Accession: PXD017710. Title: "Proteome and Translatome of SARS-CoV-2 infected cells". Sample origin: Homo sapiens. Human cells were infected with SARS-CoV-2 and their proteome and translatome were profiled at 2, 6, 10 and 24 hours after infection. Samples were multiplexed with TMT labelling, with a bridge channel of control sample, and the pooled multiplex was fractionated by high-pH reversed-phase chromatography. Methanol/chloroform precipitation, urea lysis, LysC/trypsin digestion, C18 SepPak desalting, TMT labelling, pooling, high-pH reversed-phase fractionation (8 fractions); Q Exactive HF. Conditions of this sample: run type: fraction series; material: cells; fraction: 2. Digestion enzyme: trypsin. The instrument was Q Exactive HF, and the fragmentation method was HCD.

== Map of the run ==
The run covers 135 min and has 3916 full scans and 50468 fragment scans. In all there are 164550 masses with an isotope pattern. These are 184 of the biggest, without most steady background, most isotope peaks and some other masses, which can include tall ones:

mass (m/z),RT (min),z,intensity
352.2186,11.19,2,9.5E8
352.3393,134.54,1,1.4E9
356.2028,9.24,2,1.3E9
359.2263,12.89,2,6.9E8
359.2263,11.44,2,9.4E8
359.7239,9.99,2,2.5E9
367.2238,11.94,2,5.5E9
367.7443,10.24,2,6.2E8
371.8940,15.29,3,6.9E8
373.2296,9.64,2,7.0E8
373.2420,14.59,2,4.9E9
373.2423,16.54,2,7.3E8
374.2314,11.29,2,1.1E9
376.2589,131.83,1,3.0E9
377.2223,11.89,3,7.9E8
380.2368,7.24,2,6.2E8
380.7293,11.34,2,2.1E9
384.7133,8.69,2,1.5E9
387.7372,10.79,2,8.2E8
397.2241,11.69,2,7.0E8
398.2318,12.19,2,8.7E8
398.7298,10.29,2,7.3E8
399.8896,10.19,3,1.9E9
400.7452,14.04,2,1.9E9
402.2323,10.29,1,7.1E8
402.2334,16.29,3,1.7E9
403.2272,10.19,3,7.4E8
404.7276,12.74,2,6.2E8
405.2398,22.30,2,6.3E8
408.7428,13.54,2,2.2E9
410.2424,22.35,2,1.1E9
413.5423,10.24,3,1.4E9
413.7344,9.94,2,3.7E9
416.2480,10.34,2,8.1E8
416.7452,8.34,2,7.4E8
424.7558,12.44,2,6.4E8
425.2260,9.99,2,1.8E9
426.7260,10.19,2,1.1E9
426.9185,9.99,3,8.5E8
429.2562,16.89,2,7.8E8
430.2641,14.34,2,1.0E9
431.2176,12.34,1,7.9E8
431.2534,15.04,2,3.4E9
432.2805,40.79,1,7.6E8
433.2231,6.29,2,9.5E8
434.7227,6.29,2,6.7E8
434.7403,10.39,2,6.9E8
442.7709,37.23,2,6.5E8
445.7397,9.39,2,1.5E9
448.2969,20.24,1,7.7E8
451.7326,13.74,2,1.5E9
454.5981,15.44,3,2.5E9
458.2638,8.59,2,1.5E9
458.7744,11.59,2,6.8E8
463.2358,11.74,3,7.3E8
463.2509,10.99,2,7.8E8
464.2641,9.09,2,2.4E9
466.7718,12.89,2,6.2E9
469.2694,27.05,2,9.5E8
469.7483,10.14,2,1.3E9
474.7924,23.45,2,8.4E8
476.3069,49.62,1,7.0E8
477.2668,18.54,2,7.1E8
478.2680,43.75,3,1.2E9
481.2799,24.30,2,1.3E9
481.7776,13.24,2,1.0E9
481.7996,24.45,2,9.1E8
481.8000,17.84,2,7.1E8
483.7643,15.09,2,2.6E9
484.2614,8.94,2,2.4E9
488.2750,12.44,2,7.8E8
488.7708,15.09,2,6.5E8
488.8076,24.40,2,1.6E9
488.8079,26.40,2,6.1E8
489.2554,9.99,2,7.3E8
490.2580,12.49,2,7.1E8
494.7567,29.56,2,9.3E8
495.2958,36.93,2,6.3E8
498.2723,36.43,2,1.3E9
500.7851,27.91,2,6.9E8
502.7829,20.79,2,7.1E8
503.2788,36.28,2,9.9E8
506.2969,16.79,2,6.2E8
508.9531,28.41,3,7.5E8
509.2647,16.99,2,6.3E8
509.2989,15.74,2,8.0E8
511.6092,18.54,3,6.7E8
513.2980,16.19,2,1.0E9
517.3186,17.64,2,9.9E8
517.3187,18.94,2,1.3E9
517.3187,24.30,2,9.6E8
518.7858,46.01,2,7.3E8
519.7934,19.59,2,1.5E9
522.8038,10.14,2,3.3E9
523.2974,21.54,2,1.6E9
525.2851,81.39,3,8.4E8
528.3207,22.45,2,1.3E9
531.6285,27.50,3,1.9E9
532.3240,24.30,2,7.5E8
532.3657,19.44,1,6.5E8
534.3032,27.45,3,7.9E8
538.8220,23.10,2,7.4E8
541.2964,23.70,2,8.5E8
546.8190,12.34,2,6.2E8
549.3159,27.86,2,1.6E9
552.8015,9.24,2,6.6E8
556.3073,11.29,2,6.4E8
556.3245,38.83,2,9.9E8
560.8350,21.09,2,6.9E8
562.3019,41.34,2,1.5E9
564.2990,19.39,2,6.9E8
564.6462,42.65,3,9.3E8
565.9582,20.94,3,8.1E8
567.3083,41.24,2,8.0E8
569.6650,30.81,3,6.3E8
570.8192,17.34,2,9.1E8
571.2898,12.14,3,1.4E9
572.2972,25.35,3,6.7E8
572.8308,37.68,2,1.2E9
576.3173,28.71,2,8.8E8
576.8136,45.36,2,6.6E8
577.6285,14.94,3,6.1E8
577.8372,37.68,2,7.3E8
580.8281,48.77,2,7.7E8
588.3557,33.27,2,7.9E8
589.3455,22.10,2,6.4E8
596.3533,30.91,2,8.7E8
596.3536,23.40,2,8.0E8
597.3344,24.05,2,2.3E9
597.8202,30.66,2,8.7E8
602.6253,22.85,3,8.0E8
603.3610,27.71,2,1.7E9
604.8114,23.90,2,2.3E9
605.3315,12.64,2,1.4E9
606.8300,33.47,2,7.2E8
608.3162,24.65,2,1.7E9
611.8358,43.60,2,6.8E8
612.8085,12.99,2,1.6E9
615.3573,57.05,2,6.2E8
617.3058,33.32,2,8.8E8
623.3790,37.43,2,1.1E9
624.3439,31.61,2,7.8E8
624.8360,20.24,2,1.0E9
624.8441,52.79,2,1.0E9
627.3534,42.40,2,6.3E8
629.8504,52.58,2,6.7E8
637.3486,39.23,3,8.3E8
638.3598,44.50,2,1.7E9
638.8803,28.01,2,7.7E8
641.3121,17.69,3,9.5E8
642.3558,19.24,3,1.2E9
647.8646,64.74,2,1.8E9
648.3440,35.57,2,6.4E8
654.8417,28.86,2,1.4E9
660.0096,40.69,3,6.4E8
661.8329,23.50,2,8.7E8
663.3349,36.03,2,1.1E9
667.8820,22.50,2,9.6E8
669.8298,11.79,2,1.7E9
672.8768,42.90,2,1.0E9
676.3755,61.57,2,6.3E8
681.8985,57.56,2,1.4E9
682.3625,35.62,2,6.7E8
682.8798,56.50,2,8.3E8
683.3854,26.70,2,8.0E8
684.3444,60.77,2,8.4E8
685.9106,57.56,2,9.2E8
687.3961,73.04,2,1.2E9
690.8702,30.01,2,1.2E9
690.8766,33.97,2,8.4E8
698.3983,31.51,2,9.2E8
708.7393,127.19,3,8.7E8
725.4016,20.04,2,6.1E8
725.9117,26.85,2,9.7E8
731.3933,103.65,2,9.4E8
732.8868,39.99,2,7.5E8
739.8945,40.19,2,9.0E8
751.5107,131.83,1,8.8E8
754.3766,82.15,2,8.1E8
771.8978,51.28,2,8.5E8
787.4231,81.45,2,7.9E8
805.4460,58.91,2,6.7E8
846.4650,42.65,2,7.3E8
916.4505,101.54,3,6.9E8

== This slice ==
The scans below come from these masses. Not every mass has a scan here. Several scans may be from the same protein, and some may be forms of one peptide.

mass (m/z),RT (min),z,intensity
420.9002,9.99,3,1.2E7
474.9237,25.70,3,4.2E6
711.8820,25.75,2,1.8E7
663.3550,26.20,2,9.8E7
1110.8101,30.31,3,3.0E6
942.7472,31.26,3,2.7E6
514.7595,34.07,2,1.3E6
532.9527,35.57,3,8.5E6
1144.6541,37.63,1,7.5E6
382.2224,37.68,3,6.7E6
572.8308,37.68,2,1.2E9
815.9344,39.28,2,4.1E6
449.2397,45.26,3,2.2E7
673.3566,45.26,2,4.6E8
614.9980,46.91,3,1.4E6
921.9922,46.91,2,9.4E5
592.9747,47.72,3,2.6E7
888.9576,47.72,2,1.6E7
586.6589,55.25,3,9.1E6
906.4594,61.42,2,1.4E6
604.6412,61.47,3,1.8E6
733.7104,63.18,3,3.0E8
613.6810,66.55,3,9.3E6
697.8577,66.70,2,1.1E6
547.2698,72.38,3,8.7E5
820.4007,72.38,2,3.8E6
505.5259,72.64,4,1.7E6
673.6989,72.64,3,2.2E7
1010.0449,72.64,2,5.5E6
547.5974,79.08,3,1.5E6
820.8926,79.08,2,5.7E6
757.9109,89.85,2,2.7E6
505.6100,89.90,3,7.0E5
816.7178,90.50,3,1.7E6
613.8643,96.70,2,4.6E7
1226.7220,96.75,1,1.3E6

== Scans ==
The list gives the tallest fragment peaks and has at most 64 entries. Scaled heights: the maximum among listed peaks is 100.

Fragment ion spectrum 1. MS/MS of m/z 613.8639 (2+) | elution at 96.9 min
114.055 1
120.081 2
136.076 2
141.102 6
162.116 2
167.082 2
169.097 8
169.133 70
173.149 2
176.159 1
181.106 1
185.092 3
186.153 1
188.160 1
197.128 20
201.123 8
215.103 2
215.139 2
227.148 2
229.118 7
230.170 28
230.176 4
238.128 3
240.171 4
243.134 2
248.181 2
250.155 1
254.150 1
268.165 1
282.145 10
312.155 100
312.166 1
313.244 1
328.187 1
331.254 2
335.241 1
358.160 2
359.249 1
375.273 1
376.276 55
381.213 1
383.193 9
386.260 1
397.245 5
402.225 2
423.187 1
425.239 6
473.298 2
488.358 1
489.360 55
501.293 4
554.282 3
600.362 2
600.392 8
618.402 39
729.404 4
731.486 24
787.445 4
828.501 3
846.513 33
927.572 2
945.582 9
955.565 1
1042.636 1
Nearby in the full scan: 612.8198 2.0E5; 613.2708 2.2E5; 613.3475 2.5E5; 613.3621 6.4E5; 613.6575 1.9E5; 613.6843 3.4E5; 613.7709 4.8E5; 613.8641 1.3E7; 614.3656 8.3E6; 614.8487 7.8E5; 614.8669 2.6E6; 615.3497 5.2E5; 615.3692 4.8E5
Fragment matches: y1 +K(+229.16) 376.276 | y2 +L 489.360 | y3 +E 618.402 | y4 +L 731.486 | y5 +D 846.513 | y6 +V 945.582 | y6^2+ 473.298 | y7 +P 1042.636 | b1 +(+42.01)-A 114.055 | b2 +A 185.092 | b3 +P 282.145 | b4 +V 381.213 | y1-NH3 359.249 | y3-H2O 600.392 | y5-H2O 828.501 | y6-H2O 927.572 | b2-H2O 167.082 | a3 254.150 | int(AP-CO) 141.102 | int(AP) 169.097 | int(PV-CO) 169.133 | int(PV) 197.128 | int(DL-CO) 201.123 | int(VD) 215.103 | int(LE-CO) 215.139 | int(DL) 229.118 | int(LE) 243.134 | int(APV) 268.165 | int(PVD) 312.155 | int(VDL) 328.187 | int(DLE) 358.160 | int(APVD) 383.193 | int(PVDL) 425.239 | int(PVDLE) 554.282 | intact tag 230.170
Best hit: (+42.01)-AAPVDLELK(+229.16)
Estimated confidence: very high

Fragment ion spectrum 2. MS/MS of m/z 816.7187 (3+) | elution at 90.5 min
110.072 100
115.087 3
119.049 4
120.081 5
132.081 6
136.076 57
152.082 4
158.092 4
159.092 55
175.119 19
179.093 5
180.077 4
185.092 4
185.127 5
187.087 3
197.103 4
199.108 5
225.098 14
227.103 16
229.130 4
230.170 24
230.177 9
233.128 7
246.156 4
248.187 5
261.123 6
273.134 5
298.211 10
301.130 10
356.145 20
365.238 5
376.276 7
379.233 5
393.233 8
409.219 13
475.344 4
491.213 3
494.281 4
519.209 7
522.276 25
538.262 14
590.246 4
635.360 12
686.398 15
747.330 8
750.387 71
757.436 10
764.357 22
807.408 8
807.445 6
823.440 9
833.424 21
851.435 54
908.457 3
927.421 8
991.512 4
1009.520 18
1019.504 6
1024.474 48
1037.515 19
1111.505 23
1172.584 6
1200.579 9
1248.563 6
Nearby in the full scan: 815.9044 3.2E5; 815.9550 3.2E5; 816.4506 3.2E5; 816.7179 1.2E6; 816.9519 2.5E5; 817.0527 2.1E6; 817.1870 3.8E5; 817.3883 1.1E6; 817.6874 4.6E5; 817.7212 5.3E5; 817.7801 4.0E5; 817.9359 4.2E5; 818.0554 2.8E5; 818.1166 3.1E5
Fragment matches: y1 +R 175.119 | y2 +A 246.156 | y3 +Y 409.219 | y4 +E 538.262 | y6 +PE 764.357 | y7 +Y 927.421 | y8 +P 1024.474 | y9 +S 1111.505 | y10 +H 1248.563 | b1 +(+229.16)-Y 393.233 | b2 +E 522.276 | b3 +L 635.360 | b4 +D 750.387 | b5 +T 851.435 | b6 +W 1037.515 | b7 +Y 1200.579 | y1-NH3 158.092 | y2-NH3 229.130 | y4-NH3^2+ 261.123 | y6-NH3 747.330 | b5-H2O 833.424 | b6-H2O 1019.504 | a1 365.238 | a2 494.281 | a5 823.440 | a6 1009.520 | a7 1172.584 | int(SP) 185.092 | int(HS-CO) 197.103 | int(PE-CO) 199.108 | int(HS) 225.098 | int(PE) 227.103 | int(YH-CO) 273.134 | int(YH) 301.130 | int(PEE) 356.145 | int(YPEE) 519.209 | int(PEEYA) 590.246 | immonium H 110.072 | immonium Y 136.076 | immonium W 159.092 | intact tag 230.170
Best hit: (+229.16)-YELDTWYHSPYPEEYAR
Estimated confidence: very high

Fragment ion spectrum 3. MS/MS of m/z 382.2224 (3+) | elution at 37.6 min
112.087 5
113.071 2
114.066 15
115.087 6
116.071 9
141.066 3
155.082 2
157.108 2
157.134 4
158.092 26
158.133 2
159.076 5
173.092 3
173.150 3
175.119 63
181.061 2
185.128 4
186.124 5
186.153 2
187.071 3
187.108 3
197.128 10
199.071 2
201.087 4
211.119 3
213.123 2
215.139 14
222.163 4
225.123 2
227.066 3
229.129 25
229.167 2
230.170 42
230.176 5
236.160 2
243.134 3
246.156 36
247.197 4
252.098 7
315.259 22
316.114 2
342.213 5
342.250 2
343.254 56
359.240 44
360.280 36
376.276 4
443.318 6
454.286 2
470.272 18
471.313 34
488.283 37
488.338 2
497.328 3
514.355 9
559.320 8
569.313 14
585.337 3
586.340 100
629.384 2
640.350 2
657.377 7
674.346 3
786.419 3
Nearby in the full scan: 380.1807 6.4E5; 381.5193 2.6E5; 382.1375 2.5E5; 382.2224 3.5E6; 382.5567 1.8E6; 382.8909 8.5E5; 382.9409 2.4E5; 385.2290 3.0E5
Fragment matches: y1 +R 175.119 | y2 +A 246.156 | y3 +I 359.240 | y4 +E 488.283 | y5 +A 559.320 | y6 +D 674.346 | b1 +(+229.16)-L 343.254 | b2 +Q 471.313 | b3 +D 586.340 | b4 +A 657.377 | b5 +E 786.419 | y1-H2O 157.108 | y1-NH3 158.092 | y2-NH3 229.129 | y3-NH3 342.213 | y4-H2O 470.272 | b2-NH3 454.286 | b3-NH3 569.313 | b4-NH3 640.350 | a1 315.259 | a2 443.318 | a4 629.384 | int(IA-CO) 157.134 | int(DA-CO) 159.076 | int(AE-CO) 173.092 | int(IA) 185.128 | int(DA) 187.071 | int(AE) 201.087 | int(EI-CO) 215.139 | int(EI-H2O) 225.123 | int(EI) 243.134 | int(DAE) 316.114 | immonium R-NH3 112.087 | intact tag 230.170
Best hit: (+229.16)-LQDAEIAR
Estimated confidence: very high

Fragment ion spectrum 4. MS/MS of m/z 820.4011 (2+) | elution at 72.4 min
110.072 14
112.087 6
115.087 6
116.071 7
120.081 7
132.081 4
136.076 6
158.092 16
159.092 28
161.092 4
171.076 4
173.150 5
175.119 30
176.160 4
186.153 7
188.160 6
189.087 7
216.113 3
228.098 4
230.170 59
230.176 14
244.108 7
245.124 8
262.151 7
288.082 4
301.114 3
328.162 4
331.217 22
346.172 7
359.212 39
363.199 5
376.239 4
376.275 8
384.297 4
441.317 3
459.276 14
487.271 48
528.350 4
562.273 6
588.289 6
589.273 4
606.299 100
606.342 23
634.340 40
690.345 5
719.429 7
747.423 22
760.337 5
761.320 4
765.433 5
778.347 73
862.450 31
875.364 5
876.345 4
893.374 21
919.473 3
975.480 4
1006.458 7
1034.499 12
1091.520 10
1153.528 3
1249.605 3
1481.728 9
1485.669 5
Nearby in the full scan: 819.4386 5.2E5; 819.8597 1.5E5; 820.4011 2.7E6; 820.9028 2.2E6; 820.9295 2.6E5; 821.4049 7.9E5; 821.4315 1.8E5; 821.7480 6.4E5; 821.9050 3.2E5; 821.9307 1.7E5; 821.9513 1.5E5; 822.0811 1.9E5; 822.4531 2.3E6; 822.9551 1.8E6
Fragment matches: y1 +R 175.119 | y2 +S 262.151 | y3 +T 363.199 | y5 +GW 606.299 | y7 +GD 778.347 | y8 +D 893.374 | y9 +L 1006.458 | y10 +F 1153.528 | b1 +(+229.16)-E 359.212 | b2 +Q 487.271 | b3 +F 634.340 | b4 +L 747.423 | b5 +D 862.450 | b6 +G 919.473 | b7 +D 1034.499 | b8 +G 1091.520 | y1-NH3 158.092 | y2-NH3 245.124 | y3-NH3 346.172 | y5-H2O 588.289 | y5-NH3 589.273 | y7-H2O 760.337 | y7-NH3 761.320 | y8-H2O 875.364 | y8-NH3 876.345 | a1 331.217 | a2 459.276 | a3 606.342 | a4 719.429 | int(TS-CO) 161.092 | int(TS-H2O) 171.076 | int(TS) 189.087 | int(GW-CO) 216.113 | int(GW) 244.108 | int(DGD) 288.082 | immonium R-NH3 112.087 | immonium F 120.081 | immonium W 159.092 | intact tag 230.170
Best hit: (+229.16)-EQFLDGDGWTSR
Estimated confidence: very high

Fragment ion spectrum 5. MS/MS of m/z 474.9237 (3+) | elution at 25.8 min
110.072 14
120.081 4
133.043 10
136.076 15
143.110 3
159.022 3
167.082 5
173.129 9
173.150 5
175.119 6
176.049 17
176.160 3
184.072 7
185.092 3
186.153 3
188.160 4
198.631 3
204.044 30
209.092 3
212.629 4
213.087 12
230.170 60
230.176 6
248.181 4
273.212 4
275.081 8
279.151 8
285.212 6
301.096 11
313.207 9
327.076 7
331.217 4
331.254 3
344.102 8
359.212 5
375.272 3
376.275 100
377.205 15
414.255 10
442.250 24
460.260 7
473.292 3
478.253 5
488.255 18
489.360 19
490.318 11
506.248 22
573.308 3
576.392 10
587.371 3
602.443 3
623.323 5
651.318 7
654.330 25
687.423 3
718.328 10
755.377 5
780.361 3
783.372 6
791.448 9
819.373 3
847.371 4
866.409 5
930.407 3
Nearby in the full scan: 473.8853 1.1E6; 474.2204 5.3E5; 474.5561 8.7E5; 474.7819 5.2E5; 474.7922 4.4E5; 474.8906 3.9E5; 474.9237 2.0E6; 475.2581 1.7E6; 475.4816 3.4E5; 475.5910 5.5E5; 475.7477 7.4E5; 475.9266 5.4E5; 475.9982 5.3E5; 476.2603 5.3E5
Fragment matches: y1 +K(+229.16) 376.275 | y3 +TV 576.392 | b1 +(+229.16)-M(+15.99) 377.205 | b2 +E 506.248 | b4 +PD 718.328 | b5 +E 847.371 | y4-H2O 687.423 | b2-CH4SO 442.250 | b4-CH4SO 654.330 | b5-CH4SO 783.372 | b6-H2O 930.407 | a2 478.253 | a5 819.373 | intact tag 230.170
Best hit: (+229.16)-M(+15.99)EPDETVK(+229.16)
Estimated confidence: very high

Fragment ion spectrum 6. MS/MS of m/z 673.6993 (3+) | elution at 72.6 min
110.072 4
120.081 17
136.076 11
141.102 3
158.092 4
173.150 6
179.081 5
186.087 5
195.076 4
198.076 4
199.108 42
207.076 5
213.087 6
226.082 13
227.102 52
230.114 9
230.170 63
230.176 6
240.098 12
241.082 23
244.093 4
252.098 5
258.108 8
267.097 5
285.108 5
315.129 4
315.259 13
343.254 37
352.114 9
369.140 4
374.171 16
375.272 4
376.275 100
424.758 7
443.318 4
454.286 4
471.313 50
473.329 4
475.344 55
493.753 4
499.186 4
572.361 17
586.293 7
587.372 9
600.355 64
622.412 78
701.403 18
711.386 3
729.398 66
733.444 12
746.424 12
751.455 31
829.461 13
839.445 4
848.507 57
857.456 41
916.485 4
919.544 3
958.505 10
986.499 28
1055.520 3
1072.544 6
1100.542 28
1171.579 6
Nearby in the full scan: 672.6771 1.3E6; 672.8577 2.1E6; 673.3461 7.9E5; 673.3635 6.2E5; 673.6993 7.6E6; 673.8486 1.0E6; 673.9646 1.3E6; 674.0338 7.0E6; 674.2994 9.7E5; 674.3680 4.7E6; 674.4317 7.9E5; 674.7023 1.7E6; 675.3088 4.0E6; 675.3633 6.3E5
Fragment matches: y1 +K(+229.16) 376.275 | y2 +V 475.344 | y3 +F 622.412 | y4 +E 751.455 | y5 +P 848.507 | y5^2+ 424.758 | y6 +A 919.544 | b1 +(+229.16)-L 343.254 | b2 +Q 471.313 | b3 +E 600.355 | b4 +E 729.398 | b5 +Q 857.456 | b6 +E 986.499 | b7 +N 1100.542 | b8 +A 1171.579 | y4-H2O 733.444 | b2-NH3 454.286 | b4-H2O 711.386 | b5-H2O 839.445 | a1 315.259 | a2 443.318 | a3 572.361 | a4 701.403 | a5 829.461 | a6 958.505 | a7 1072.544 | int(NA-CO) 158.092 | int(NA) 186.087 | int(PE-CO) 199.108 | int(EN-H2O) 226.082 | int(PE) 227.102 | int(QE-CO) 230.114 | int(QE-H2O) 240.098 | int(EN) 244.093 | int(QE) 258.108 | int(ENA) 315.129 | int(PEF) 374.171 | immonium F 120.081 | intact tag 230.170
Best hit: (+229.16)-LQEEQENAPEFVK(+229.16)
Estimated confidence: very high

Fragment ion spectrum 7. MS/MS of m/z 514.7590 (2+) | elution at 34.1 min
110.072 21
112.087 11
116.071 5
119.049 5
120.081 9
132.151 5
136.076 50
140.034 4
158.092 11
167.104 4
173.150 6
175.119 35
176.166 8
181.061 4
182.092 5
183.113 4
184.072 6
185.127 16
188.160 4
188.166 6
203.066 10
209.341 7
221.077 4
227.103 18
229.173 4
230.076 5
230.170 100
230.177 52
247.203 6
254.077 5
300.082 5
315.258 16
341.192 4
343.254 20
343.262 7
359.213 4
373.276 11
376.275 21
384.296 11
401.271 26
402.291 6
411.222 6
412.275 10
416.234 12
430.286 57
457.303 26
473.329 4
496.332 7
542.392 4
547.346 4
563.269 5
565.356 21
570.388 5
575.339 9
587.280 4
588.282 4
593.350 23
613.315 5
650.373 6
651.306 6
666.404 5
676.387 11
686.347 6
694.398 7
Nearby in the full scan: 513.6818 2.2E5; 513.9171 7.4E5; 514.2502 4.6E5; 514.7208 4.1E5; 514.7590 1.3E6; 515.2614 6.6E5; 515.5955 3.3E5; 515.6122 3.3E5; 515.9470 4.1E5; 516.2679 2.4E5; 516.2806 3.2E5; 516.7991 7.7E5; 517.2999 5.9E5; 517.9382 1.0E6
Fragment matches: y2 +DS 221.077 | b1 +(+229.16)-I 343.254 | b2 +S 430.286 | b3 +Y 593.350 | b4 +T 694.398 | y2-H2O 203.066 | b2-H2O 412.275 | b3-H2O 575.339 | b4-H2O 676.387 | a1 315.258 | a2 402.291 | a3 565.356 | a4 666.404 | immonium Y 136.076 | intact tag 230.170
Best hit: (+229.16)-ISYTNDS
Estimated confidence: low

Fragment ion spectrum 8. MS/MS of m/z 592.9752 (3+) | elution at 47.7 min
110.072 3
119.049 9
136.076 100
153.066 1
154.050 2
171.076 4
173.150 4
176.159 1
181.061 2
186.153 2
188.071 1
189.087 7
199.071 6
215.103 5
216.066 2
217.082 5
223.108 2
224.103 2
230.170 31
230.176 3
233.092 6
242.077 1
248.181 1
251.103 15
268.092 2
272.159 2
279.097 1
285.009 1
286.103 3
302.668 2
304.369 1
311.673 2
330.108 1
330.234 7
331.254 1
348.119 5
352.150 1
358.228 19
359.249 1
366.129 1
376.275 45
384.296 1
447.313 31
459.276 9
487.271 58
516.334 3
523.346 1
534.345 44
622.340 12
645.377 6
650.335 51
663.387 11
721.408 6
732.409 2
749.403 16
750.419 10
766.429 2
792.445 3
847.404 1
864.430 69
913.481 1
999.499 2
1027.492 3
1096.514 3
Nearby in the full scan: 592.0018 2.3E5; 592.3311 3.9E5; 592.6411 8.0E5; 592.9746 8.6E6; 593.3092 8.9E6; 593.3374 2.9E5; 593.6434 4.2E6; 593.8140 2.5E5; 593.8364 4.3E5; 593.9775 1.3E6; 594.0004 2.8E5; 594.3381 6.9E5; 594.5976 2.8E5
Fragment matches: y1 +K(+229.16) 376.275 | y2 +A 447.313 | y3 +S 534.345 | y4 +E 663.387 | y5 +S 750.419 | y6 +Y 913.481 | b1 +(+229.16)-Q 358.228 | b2 +E 487.271 | b3 +Y 650.335 | b4 +V 749.403 | b5 +D 864.430 | b6 +Y 1027.492 | y1-NH3 359.249 | y3-H2O 516.334 | y4-H2O 645.377 | y5-H2O 732.409 | b5-NH3 847.404 | b7-H2O 1096.514 | a1 330.234 | a2 459.276 | a3 622.340 | a4 721.408 | a6 999.499 | int(SE-CO) 189.087 | int(SE-H2O) 199.071 | int(VD) 215.103 | int(SE) 217.082 | int(YS-CO) 223.108 | int(YS-H2O) 233.092 | int(YS) 251.103 | int(DY) 279.097 | int(DYS-H2O) 348.119 | int(DYS) 366.129 | immonium Y 136.076 | intact tag 230.170
Best hit: (+229.16)-QEYVDYSESAK(+229.16)
Estimated confidence: very high

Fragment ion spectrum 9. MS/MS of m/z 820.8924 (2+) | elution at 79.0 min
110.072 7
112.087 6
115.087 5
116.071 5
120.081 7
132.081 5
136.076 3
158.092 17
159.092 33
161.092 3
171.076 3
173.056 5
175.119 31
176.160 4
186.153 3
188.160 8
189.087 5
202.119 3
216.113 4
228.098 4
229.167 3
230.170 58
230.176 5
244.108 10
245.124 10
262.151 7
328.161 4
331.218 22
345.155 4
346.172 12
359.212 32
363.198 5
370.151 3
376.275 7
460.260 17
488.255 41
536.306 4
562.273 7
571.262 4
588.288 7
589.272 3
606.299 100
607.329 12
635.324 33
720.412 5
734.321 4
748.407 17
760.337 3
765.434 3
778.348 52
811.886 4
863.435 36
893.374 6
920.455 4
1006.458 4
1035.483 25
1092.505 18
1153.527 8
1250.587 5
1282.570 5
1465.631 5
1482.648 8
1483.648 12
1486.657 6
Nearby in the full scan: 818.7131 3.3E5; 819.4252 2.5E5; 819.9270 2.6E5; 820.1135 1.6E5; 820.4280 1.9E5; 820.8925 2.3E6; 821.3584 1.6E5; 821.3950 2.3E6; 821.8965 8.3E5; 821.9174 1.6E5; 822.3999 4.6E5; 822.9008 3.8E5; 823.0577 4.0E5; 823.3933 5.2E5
Against scan 4, the neutral mass is about 0.98 Da heavier. The peaks in common include that scan's y1, y2, y3, y5, y7, y8, y9 and y10. Moved by the same mass: that scan's b2 to 488.255, b3 to 635.324, b4 to 748.407, b5 to 863.435, b6 to 920.455.
Fragment matches: y1 +R 175.119 | y2 +S 262.151 | y3 +T 363.198 | y5 +GW 606.299 | y7 +GD 778.348 | y8 +D 893.374 | y9 +L 1006.458 | y10 +F 1153.527 | y11 +Q(+0.98) 1282.570 | b1 +(+229.16)-E 359.212 | b2 +Q(+0.98) 488.255 | b3 +F 635.324 | b4 +L 748.407 | b5 +D 863.435 | b6 +G 920.455 | b7 +D 1035.483 | b8 +G 1092.505 | y1-NH3 158.092 | y2-NH3 245.124 | y3-NH3 346.172 | y5-H2O 588.288 | y5-NH3 589.272 | y7-H2O 760.337 | a1 331.218 | a2 460.260 | a3 607.329 | a4 720.412 | prec-H2O^2+ 811.886 | int(TS-CO) 161.092 | int(TS-H2O) 171.076 | int(DG) 173.056 | int(TS) 189.087 | int(GW-CO) 216.113 | int(GW) 244.108 | int(GWT) 345.155 | immonium R-NH3 112.087 | immonium F 120.081 | immonium W 159.092 | intact tag 230.170
Best hit: (+229.16)-EQ(+0.98)FLDGDGWTSR
Estimated confidence: very high

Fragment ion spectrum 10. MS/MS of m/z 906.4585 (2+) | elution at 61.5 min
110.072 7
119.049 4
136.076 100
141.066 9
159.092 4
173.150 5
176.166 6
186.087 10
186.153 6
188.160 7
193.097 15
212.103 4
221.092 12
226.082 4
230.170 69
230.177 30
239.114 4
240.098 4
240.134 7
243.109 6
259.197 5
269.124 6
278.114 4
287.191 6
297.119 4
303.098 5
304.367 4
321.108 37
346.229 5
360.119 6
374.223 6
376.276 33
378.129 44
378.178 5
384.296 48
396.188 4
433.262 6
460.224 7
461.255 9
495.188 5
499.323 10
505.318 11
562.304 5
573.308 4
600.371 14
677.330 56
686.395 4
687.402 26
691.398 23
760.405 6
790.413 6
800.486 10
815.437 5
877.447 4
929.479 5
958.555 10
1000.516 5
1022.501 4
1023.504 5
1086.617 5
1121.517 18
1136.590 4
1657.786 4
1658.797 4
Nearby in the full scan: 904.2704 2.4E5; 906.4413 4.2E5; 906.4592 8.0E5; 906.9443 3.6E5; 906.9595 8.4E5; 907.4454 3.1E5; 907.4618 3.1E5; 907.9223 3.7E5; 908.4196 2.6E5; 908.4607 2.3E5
Fragment matches: y1 +K(+229.16) 376.276 | y2 +E 505.318 | y3 +W 691.398 | y6 +SED 1022.501 | b1 +(+229.16)-G 287.191 | b2 +S 374.223 | b3 +S 461.255 | b4 +T 562.304 | b5 +D 677.330 | b6 +I 790.413 | b7 +S 877.447 | b9 +ED 1121.517 | a1 259.197 | a2 346.229 | a3 433.262 | immonium W 159.092 | intact tag 230.170
Best hit: (+229.16)-GSSTDISEDWEK(+229.16)
Estimated confidence: very high

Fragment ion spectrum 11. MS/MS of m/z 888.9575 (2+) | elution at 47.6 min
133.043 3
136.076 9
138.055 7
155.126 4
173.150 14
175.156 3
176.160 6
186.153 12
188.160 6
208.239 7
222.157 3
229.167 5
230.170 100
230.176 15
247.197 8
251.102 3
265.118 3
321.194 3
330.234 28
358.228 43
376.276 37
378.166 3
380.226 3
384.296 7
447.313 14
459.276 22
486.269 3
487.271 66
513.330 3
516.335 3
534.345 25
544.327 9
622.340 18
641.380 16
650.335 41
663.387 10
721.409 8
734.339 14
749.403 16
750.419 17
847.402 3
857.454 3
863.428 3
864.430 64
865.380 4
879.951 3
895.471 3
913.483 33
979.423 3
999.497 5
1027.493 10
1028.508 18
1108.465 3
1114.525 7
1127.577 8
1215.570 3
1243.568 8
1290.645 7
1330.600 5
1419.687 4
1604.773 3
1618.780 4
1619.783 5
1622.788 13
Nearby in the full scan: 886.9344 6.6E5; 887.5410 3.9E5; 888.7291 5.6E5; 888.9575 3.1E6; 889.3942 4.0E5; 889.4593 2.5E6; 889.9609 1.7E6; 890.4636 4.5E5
The same neutral mass as scan 8, in a different charge state and at about the same time. Shared peaks include scan 8's b5, b6, y1, y2, y3, y4, y5 and y6.
Fragment matches: y1 +K(+229.16) 376.276 | y2 +A 447.313 | y3 +S 534.345 | y4 +E 663.387 | y5 +S 750.419 | y6 +Y 913.483 | y7 +D 1028.508 | y8 +V 1127.577 | y9 +Y 1290.645 | y10 +E 1419.687 | b1 +(+229.16)-Q 358.228 | b2 +E 487.271 | b3 +Y 650.335 | b4 +V 749.403 | b5 +D 864.430 | b6 +Y 1027.493 | b7 +S 1114.525 | b8 +E 1243.568 | b9 +S 1330.600 | y3-H2O 516.335 | y6-H2O 895.471 | b5-NH3 847.402 | a1 330.234 | a2 459.276 | a3 622.340 | a4 721.409 | a6 999.497 | a8 1215.570 | prec-H2O^2+ 879.951 | int(YS) 251.102 | int(YVD) 378.166 | immonium Y 136.076 | intact tag 230.170
Best hit: (+229.16)-QEYVDYSESAK(+229.16)
Estimated confidence: very high

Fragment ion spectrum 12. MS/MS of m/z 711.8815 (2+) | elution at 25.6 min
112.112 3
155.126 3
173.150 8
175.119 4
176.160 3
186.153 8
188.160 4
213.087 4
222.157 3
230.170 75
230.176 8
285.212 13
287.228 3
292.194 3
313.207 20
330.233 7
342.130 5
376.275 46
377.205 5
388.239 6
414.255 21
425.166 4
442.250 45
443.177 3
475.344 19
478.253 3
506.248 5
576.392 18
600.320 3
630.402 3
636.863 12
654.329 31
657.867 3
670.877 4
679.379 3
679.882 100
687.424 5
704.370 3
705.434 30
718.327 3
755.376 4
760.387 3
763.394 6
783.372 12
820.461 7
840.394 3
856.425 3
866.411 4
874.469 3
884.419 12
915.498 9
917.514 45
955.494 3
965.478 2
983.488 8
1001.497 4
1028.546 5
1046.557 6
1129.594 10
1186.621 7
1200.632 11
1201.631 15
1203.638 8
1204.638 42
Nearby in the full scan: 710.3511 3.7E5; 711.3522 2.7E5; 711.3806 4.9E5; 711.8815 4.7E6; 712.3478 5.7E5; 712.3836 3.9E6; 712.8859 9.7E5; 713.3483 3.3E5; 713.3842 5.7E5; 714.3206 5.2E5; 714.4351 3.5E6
Same neutral mass as scan 5, in a different charge state and at about the same time. Shared peaks include scan 5's b1, b2, b4, y1 and y3.
Fragment matches: y1 +K(+229.16) 376.275 | y2 +V 475.344 | y3 +T 576.392 | y4 +E 705.434 | y5 +D 820.461 | y6 +P 917.514 | y7 +E 1046.557 | b1 +(+229.16)-M(+15.99) 377.205 | b2 +E 506.248 | b4 +PD 718.327 | y4-H2O 687.424 | y7-H2O 1028.546 | b2-CH4SO 442.250 | b4-CH4SO 654.329 | b5-CH4SO 783.372 | b6-CH4SO 884.419 | b7-CH4SO 983.488 | a2 478.253 | prec-CH4SO^2+ 679.882 | int(EPD) 342.130 | int(PDET) 443.177 | intact tag 230.170
Best hit: (+229.16)-M(+15.99)EPDETVK(+229.16)
Estimated confidence: very high

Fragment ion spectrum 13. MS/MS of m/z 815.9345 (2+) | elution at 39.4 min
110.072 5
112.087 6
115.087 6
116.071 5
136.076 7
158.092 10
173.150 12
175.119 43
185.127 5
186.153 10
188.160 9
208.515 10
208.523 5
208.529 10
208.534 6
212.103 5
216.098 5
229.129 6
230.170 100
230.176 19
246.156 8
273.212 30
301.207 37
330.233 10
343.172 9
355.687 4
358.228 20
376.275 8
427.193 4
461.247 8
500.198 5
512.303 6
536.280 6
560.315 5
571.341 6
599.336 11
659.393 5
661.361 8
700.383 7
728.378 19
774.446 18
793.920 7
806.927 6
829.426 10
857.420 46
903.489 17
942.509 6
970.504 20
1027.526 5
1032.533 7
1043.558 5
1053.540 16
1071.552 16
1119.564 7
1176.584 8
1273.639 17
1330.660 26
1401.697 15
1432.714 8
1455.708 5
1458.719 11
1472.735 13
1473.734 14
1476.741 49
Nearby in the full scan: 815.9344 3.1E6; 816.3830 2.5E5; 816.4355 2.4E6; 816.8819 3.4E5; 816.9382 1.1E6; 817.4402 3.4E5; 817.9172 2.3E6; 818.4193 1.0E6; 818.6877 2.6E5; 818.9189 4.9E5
Fragment matches: y1 +R 175.119 | y2 +A 246.156 | y4 +TN 461.247 | y5 +V 560.315 | y6 +T 661.361 | y7 +L 774.446 | y8 +E 903.489 | y9 +E 1032.533 | y10 +S 1119.564 | y11 +G 1176.584 | y12 +P 1273.639 | y13 +G 1330.660 | b1 +(+229.16)-A 301.207 | b2 +G 358.228 | b4 +PG 512.303 | b5 +S 599.336 | b6 +E 728.378 | b7 +E 857.420 | b8 +L 970.504 | b9 +T 1071.552 | y1-NH3 158.092 | y2-NH3 229.129 | y3-NH3 343.172 | b9-H2O 1053.540 | a1 273.212 | a2 330.233 | a5 571.341 | a6 700.383 | a7 829.426 | a8 942.509 | a9 1043.558 | prec-H2O^2+ 806.927 | int(GPG) 212.103 | int(TN) 216.098 | int(PGSEE) 500.198 | immonium R-NH3 112.087 | intact tag 230.170
Best hit: (+229.16)-AGPGSEELTVTNAR
Estimated confidence: very high

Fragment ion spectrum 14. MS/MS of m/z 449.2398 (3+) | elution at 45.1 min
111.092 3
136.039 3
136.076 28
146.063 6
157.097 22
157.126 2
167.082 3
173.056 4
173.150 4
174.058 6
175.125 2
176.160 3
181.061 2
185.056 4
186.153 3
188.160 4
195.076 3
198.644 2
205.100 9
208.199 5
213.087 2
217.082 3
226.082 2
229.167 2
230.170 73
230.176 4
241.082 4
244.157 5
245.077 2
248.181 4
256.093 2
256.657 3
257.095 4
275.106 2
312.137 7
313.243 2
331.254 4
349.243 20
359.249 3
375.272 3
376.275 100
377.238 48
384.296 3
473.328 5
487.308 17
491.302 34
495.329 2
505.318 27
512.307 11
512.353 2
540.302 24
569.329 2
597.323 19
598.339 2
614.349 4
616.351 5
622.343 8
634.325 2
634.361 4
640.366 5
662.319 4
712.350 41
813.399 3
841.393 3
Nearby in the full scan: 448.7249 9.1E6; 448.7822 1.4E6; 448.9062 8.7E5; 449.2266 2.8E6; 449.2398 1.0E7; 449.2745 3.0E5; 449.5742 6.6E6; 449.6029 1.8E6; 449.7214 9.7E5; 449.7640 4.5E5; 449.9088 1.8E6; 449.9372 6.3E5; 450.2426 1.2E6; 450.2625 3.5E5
Fragment matches: y1 +K(+229.16) 376.275 | y2 +E 505.318 | y3 +E 634.361 | b1 +(+229.16)-F 377.238 | b2 +Y 540.302 | b3 +G 597.323 | b4 +D 712.350 | b5 +E 841.393 | y1-NH3 359.249 | y2-H2O 487.308 | y2-H2O^2+ 244.157 | y3-H2O 616.351 | a1 349.243 | a2 512.307 | a3 569.329 | a5 813.399 | int(GD) 173.056 | int(DE-CO) 217.082 | int(DE) 245.077 | immonium Y 136.076 | intact tag 230.170
Best hit: (+229.16)-FYGDEEK(+229.16)
Estimated confidence: very high

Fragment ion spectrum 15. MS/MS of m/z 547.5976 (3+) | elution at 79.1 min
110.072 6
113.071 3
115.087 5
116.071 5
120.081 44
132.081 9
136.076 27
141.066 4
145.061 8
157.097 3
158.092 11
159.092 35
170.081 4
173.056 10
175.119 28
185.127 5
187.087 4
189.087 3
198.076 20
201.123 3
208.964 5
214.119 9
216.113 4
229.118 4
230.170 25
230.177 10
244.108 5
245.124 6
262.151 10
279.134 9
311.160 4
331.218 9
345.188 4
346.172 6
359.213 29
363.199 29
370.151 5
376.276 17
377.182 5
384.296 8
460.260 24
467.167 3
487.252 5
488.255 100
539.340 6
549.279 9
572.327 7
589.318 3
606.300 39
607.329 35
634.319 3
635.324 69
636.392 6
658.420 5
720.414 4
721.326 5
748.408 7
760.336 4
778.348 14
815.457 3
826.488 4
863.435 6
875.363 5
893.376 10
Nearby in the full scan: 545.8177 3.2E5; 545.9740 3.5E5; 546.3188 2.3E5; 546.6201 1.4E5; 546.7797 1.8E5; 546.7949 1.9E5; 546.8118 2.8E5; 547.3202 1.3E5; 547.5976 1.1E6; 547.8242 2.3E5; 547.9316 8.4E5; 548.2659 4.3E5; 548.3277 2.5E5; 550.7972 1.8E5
The same neutral mass as scan 9, at another charge and at about the same time. The peaks in common include that scan's b4, b5, y1, y2, y3, y5, y7 and y8.
Fragment matches: y1 +R 175.119 | y2 +S 262.151 | y3 +T 363.199 | y4 +W 549.279 | y5 +G 606.300 | y6 +D 721.326 | y7 +G 778.348 | y8 +D 893.376 | b1 +(+229.16)-E 359.213 | b2 +Q(+0.98) 488.255 | b3 +F 635.324 | b4 +L 748.408 | b5 +D 863.435 | y1-NH3 158.092 | y2-NH3 245.124 | y3-H2O 345.188 | y3-NH3 346.172 | y7-H2O 760.336 | y8-H2O 875.363 | a1 331.218 | a2 460.260 | a3 607.329 | a4 720.414 | int(DG-CO) 145.061 | int(DG) 173.056 | int(TS) 189.087 | int(LD-CO) 201.123 | int(GW-CO) 216.113 | int(LD) 229.118 | int(GW) 244.108 | immonium F 120.081 | immonium W 159.092 | intact tag 230.170
Best hit: (+229.16)-EQ(+0.98)FLDGDGWTSR
Estimated confidence: very high

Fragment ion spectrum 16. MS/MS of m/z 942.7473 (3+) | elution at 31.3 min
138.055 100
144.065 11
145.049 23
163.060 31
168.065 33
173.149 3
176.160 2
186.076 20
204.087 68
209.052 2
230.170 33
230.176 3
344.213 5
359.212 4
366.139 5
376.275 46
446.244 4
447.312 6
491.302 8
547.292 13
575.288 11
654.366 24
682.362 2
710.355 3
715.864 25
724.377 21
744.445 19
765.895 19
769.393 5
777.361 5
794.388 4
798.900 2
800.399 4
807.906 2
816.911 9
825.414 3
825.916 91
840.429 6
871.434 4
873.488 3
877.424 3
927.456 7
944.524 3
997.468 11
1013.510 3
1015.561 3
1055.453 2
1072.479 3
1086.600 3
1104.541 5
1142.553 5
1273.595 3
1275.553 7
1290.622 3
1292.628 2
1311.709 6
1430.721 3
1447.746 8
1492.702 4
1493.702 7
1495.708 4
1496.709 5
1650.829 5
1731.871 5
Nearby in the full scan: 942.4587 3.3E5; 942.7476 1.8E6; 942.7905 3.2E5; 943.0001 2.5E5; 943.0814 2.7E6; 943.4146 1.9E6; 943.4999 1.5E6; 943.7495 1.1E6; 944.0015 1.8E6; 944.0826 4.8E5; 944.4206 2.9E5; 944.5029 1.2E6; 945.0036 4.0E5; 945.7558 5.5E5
Fragment matches: y1 +K(+229.16) 376.275 | y2 +D 491.302 | y3 +Y 654.366 | y4 +D 769.393 | y5 +A 840.429 | y7 +YT 1104.541 | b1 +(+229.16)-N 344.213 | b5 794.388 | b7 +YD 1072.479 | b5-NH3 777.361 | b7-NH3 1055.453 | HexNAc fragment oxonium 138.055 | HexNAc fragment oxonium 144.065 | HexNAc-2H2O oxonium 168.065 | HexNAc-H2O oxonium 186.076 | HexNAc oxonium 204.087 | HexHexNAc oxonium 366.139 | Y0^2+ 724.377 | Y1^2+ 825.916 | Y2^2+ 927.456 | Y0 1447.746 | Y1 1650.829 | intact tag 230.170
Best hit: (+229.16)-N(+1378.48)YTADYDK(+229.16)
Estimated confidence: high

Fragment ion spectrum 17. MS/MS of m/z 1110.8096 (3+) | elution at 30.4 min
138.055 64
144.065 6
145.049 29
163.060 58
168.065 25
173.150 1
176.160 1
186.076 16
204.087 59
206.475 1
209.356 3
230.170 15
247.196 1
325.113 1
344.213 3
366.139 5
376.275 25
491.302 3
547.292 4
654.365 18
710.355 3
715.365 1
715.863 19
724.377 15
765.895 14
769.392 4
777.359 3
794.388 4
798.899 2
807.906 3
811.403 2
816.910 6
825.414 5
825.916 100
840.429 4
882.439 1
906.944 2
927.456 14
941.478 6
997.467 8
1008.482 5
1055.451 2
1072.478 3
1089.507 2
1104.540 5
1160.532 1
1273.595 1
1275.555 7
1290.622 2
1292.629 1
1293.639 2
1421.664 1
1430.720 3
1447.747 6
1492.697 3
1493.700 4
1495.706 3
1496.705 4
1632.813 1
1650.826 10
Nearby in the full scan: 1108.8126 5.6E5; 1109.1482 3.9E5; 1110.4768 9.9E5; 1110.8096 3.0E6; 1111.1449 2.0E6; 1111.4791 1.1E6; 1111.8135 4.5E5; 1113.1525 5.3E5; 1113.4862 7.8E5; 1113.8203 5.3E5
Fragment matches: y1 +K(+229.16) 376.275 | y2 +D 491.302 | y3 +Y 654.365 | y4 +D 769.392 | y5 +A 840.429 | y6 +T 941.478 | y7 +Y 1104.540 | b1 +(+229.16)-N 344.213 | b5 794.388 | b7 +YD 1072.478 | b5-NH3 777.359 | b7-NH3 1055.451 | HexNAc fragment oxonium 138.055 | HexNAc fragment oxonium 144.065 | HexNAc-2H2O oxonium 168.065 | HexNAc-H2O oxonium 186.076 | HexNAc oxonium 204.087 | HexHexNAc oxonium 366.139 | Y0^2+ 724.377 | Y1^2+ 825.916 | Y2^2+ 927.456 | Y3^2+ 1008.482 | Y4^2+ 1089.507 | Y0 1447.747 | Y1 1650.826 | intact tag 230.170
Best hit: (+229.16)-NYTADYDK(+229.16) with an N-glycan of about 1882 Da, composition not settled, taking the precursor as the M+1 isotope peak
Estimated confidence: high

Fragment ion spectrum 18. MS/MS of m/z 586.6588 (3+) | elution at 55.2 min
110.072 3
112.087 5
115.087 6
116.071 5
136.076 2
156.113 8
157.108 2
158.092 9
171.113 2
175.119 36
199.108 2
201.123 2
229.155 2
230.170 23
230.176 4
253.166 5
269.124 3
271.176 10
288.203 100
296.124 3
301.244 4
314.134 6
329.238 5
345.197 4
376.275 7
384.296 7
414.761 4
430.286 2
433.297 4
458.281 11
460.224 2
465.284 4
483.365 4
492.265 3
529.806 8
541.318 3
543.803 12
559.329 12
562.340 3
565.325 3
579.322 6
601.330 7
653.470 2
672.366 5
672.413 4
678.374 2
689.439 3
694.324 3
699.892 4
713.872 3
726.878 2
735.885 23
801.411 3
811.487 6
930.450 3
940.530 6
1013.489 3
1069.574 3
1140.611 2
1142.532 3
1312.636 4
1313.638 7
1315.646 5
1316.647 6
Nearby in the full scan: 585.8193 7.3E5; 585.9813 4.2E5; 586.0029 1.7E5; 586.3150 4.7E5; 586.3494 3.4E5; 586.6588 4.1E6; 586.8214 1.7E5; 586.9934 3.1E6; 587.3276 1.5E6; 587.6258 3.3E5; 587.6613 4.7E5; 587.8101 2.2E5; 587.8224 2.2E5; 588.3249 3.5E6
Fragment matches: y1 +R 175.119 | y2 +L 288.203 | y5 +PTD 601.330 | y6 +A 672.366 | y7 +E 801.411 | y8 +E 930.450 | b1 +(+229.16)-V 329.238 | b2 +E 458.281 | b3 +T 559.329 | b4 +L 672.413 | b5^2+ +R 414.761 | b7^2+ +EE 543.803 | b8^2+ +A 579.322 | b10^2+ +PT 678.374 | b11^2+ +D 735.885 | y1-H2O 157.108 | y1-NH3 158.092 | y2-NH3 271.176 | b3-H2O 541.318 | b5-NH3 811.487 | b6-NH3 940.530 | b7-NH3 1069.574 | b8-NH3 1140.611 | b11-H2O^2+ 726.878 | a1 301.244 | a2 430.286 | int(PT-CO) 171.113 | int(PT) 199.108 | int(PTD-H2O) 296.124 | int(PTD) 314.134 | immonium R-NH3 112.087 | intact tag 230.170
Best hit: (+229.16)-VETLREEAPTDLR
Estimated confidence: very high

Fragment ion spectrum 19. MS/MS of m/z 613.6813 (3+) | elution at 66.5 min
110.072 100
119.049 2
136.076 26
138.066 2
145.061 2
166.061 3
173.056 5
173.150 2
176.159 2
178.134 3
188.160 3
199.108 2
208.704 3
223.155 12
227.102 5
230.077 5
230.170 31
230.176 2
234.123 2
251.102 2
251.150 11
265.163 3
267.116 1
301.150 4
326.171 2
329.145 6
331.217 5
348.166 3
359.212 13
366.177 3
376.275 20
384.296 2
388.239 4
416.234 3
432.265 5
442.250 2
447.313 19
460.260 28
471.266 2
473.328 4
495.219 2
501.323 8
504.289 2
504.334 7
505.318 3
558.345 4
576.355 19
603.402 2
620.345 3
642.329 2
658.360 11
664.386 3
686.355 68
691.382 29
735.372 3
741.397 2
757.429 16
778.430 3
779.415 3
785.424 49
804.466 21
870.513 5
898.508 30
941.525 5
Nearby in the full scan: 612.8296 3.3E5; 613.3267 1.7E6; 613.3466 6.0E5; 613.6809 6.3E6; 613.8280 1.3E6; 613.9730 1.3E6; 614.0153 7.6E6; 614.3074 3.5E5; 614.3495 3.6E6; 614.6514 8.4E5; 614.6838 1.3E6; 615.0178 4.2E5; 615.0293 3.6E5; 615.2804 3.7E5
Fragment matches: y1 +K(+229.16) 376.275 | y2 +A 447.313 | y3 +E 576.355 | y4 +D 691.382 | y5 +L 804.466 | y6 +H 941.525 | y6^2+ 471.266 | b1 +(+229.16)-E 359.212 | b2 +T 460.260 | b4 +PE 686.355 | b5 +V 785.424 | b6 +L 898.508 | y3-H2O 558.345 | b2-H2O 442.250 | a1 331.217 | a2 432.265 | a4 658.360 | a5 757.429 | a6 870.513 | int(TP) 199.108 | int(LH-CO) 223.155 | int(PE) 227.102 | int(LH) 251.150 | int(PEV) 326.171 | int(HLD) 366.177 | int(HLDE) 495.219 | immonium H 110.072 | intact tag 230.170
Best hit: (+229.16)-ETPEVLHLDEAK(+229.16)
Estimated confidence: very high
Apparently also in the isolation window: (+229.16)-TGLYNYYDDEK(+229.16)/3 at m/z 613.65, with b2 388.239 | b3 501.323 | y2 505.318 | y3 620.345 | b4 664.386 | y4 735.372 | b5 778.430

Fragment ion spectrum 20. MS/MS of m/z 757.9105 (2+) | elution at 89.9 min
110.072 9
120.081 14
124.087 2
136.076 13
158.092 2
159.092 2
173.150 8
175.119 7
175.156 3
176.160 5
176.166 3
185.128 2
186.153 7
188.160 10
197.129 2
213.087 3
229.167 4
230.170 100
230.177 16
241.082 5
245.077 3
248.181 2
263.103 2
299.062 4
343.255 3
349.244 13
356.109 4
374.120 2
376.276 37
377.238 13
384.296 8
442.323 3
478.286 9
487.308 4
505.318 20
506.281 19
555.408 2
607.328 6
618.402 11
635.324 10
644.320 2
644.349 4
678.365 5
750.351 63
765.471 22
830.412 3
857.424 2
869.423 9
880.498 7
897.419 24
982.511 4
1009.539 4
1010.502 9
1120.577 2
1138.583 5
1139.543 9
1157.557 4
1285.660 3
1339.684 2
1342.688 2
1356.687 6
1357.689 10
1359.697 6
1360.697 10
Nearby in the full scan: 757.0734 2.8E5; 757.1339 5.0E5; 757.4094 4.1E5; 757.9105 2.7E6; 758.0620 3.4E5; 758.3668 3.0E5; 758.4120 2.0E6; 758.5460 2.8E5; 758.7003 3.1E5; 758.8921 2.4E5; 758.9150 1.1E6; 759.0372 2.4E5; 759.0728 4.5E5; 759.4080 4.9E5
Fragment matches: y1 +K(+229.16) 376.276 | y2 +E 505.318 | y3 +I 618.402 | y4 +F 765.471 | y5 +D 880.498 | y6 +E 1009.539 | y7 +E 1138.583 | b1 +(+229.16)-F 377.238 | b2 +E 506.281 | b3 +E 635.324 | b4 +D 750.351 | b5 +F 897.419 | b6 +I 1010.502 | b7 +E 1139.543 | y2-H2O 487.308 | y7-H2O 1120.577 | a1 349.244 | a2 478.286 | a3 607.328 | a5 869.423 | a6 982.511 | int(ED) 245.077 | int(DF) 263.103 | int(EED-H2O) 356.109 | int(EED) 374.120 | immonium F 120.081 | intact tag 230.170
Best hit: (+229.16)-FEEDFIEK(+229.16)
Estimated confidence: very high

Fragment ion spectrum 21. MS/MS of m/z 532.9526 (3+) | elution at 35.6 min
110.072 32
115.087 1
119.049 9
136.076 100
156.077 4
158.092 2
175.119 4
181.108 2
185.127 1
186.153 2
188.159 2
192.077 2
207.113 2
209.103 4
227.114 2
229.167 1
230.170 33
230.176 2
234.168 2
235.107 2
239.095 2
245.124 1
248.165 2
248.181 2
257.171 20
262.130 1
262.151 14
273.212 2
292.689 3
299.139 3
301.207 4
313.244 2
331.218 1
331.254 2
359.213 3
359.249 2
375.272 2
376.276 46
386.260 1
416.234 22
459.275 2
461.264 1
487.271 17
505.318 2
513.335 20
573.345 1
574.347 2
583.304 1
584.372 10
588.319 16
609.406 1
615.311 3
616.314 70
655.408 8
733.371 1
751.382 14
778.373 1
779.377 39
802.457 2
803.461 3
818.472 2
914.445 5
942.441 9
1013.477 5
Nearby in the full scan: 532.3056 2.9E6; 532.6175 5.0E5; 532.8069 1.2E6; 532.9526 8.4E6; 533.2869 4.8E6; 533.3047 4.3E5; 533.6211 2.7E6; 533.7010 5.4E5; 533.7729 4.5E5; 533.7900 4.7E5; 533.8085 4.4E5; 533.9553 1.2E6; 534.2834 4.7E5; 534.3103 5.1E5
Fragment matches: y1 +K(+229.16) 376.276 | y2 +H 513.335 | y2^2+ 257.171 | y3 +A 584.372 | y3^2+ 292.689 | y4 +A 655.408 | y5 +Y 818.472 | b1 +(+229.16)-A 301.207 | b2 +D 416.234 | b3 +A 487.271 | b4 +E 616.314 | b5 +Y 779.377 | b6 +Y 942.441 | b7 +A 1013.477 | y1-NH3 359.249 | a1 273.212 | a3 459.275 | a4 588.319 | a5 751.382 | a6 914.445 | int(AH-CO) 181.108 | int(YA-CO) 207.113 | int(AH) 209.103 | int(YA) 235.107 | immonium H 110.072 | immonium Y 136.076 | intact tag 230.170
Best hit: (+229.16)-ADAEYYAAHK(+229.16)
Estimated confidence: very high

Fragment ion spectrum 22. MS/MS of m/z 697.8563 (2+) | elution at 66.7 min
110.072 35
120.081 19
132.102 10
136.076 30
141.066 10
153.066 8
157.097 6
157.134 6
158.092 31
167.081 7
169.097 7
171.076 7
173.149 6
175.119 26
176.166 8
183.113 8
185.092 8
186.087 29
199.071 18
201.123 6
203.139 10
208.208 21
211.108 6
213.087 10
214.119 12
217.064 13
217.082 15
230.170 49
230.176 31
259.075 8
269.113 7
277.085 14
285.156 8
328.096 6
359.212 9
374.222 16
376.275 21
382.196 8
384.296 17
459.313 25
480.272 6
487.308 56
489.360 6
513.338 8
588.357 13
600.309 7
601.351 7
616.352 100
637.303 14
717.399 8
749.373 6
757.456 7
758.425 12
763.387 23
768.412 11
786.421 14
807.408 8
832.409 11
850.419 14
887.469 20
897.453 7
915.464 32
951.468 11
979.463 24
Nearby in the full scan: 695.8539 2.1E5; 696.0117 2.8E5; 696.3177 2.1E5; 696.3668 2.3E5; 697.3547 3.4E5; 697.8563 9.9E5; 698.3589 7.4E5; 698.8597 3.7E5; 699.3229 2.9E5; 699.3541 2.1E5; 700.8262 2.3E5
Fragment matches: y1 +L 132.102 | y2 +A 203.139 | b2 +(+229.16)-SG 374.222 | b3 +I 487.308 | b4 +E 616.352 | b5 +M(+15.99) 763.387 | b6 +S 850.419 | b7 +E 979.463 | b6-CH4SO 786.421 | b6-H2O 832.409 | b7-CH4SO 915.464 | a3 459.313 | a4 588.357 | a7 951.468 | int(VNA) 285.156 | intact tag 230.170
Best hit: (+229.16)-SGIEM(+15.99)SEVNAL
Estimated confidence: very high

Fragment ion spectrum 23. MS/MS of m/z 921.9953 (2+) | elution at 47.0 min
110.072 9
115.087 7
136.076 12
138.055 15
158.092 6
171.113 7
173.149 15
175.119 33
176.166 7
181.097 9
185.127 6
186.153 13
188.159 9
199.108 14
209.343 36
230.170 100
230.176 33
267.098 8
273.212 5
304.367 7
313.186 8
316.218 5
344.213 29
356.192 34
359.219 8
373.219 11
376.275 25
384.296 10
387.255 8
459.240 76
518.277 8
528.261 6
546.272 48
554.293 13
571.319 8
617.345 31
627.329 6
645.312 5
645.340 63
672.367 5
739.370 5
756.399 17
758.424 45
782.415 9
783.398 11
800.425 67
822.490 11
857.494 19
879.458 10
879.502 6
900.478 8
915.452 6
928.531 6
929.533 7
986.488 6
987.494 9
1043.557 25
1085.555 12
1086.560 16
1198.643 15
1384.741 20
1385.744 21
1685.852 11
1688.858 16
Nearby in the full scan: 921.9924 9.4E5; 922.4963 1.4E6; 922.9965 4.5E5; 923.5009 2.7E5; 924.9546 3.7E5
Fragment matches: y1 +R 175.119 | y3 +PT 373.219 | y5 +PT 571.319 | y6 +T 672.367 | y7 +Q 800.425 | y8 +D 915.452 | y9 +A 986.488 | y10 +V 1085.555 | y11 +I 1198.643 | y13 +SV 1384.741 | b1 +(+229.16)-N 344.213 | b2 +D 459.240 | b3 +S 546.272 | b4 +V 645.340 | b5 +I 758.424 | b6 +V 857.494 | b7 +A 928.531 | b8 +D 1043.557 | y1-NH3 158.092 | y3-NH3 356.192 | y5-NH3 554.293 | y7-H2O 782.415 | y7-NH3 783.398 | b3-H2O 528.261 | b4-H2O 627.329 | a1 316.218 | a3 518.277 | a4 617.345 | int(VA) 171.113 | int(TP-H2O) 181.097 | int(TP) 199.108 | intact tag 230.170 | b7 isotope 929.533 | y10 isotope 1086.560 | y13 isotope 1385.744
Best hit: (+229.16)-NDSVIVADQTPTPTR
Estimated confidence: very high

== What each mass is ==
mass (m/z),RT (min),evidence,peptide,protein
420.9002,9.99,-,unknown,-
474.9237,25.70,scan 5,(+229.16)-M(+15.99)EPDETVK(+229.16),RAD23A
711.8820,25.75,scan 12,(+229.16)-M(+15.99)EPDETVK(+229.16),RAD23A
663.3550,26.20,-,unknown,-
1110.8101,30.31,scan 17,"(+229.16)-NYTADYDK(+229.16), glycosylated (about 1882 Da of glycan, composition uncertain), taking the precursor as the M+1 isotope peak",ERLIN1 (or a close relative)
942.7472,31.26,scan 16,(+229.16)-N(+1378.48)YTADYDK(+229.16),ERLIN1 (or a close relative)
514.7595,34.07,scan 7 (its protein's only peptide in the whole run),(+229.16)-ISYTNDS (only a guess),"DIPK1A, if the peptide is right (rests on one peptide)"
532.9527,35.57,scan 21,(+229.16)-ADAEYYAAHK(+229.16),ERLIN1
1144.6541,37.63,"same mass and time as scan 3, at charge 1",(+229.16)-LQDAEIAR,S100A6
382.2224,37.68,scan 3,(+229.16)-LQDAEIAR,S100A6
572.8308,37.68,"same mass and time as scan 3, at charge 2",(+229.16)-LQDAEIAR,S100A6
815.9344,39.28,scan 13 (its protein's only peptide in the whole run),(+229.16)-AGPGSEELTVTNAR,KIFC1 (rests on one peptide)
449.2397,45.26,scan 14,(+229.16)-FYGDEEK(+229.16),CALR
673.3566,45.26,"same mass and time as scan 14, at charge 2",(+229.16)-FYGDEEK(+229.16),CALR
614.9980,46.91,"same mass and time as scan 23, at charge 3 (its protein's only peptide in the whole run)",(+229.16)-NDSVIVADQTPTPTR,ATF2 (rests on one peptide)
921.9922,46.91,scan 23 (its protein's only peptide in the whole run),(+229.16)-NDSVIVADQTPTPTR,ATF2 (rests on one peptide)
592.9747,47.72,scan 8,(+229.16)-QEYVDYSESAK(+229.16),DKC1
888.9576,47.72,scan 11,(+229.16)-QEYVDYSESAK(+229.16),DKC1
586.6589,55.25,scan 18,(+229.16)-VETLREEAPTDLR,BSDC1
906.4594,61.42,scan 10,(+229.16)-GSSTDISEDWEK(+229.16),BSDC1
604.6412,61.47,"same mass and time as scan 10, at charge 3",(+229.16)-GSSTDISEDWEK(+229.16),BSDC1
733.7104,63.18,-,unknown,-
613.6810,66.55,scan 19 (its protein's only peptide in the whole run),(+229.16)-ETPEVLHLDEAK(+229.16),SLC51B (rests on one peptide)
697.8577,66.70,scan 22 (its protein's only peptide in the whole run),(+229.16)-SGIEM(+15.99)SEVNAL,PEX2 (rests on one peptide)
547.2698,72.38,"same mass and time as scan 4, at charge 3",(+229.16)-EQFLDGDGWTSR,CALR
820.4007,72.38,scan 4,(+229.16)-EQFLDGDGWTSR,CALR
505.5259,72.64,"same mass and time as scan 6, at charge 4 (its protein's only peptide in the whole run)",(+229.16)-LQEEQENAPEFVK(+229.16),FAM107B (rests on one peptide)
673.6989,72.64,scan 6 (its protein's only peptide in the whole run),(+229.16)-LQEEQENAPEFVK(+229.16),FAM107B (rests on one peptide)
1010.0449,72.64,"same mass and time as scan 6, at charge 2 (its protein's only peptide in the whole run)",(+229.16)-LQEEQENAPEFVK(+229.16),FAM107B (rests on one peptide)
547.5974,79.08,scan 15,(+229.16)-EQ(+0.98)FLDGDGWTSR,CALR
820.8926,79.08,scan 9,(+229.16)-EQ(+0.98)FLDGDGWTSR,CALR
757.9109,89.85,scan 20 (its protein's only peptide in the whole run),(+229.16)-FEEDFIEK(+229.16),SNX33 (rests on one peptide)
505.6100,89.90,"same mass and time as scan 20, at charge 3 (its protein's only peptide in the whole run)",(+229.16)-FEEDFIEK(+229.16),SNX33 (rests on one peptide)
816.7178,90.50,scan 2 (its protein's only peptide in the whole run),(+229.16)-YELDTWYHSPYPEEYAR,KAT7 (rests on one peptide)
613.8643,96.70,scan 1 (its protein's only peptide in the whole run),(+42.01)-AAPVDLELK(+229.16),PFDN1 (rests on one peptide)
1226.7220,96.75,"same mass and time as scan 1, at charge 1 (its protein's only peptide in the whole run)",(+42.01)-AAPVDLELK(+229.16),PFDN1 (rests on one peptide)

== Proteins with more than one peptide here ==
- Scans 4, 9, 14 and 15: 2 peptides of Calreticulin (CALR, P27797). These scans cover residues 25-36 and 56-62 of its 417 residues.
- Scans 10 and 18: 2 peptides of BSD domain-containing protein 1 (BSDC1, Q9NW68). These scans cover residues 354-366 and 386-397 of its 430 residues.
- Scans 16, 17 and 21: 2 peptides of Erlin-1 (ERLIN1, O75477). These scans cover residues 108-115 and 260-269 of its 348 residues. 1 of the peptides could also come from a close relative.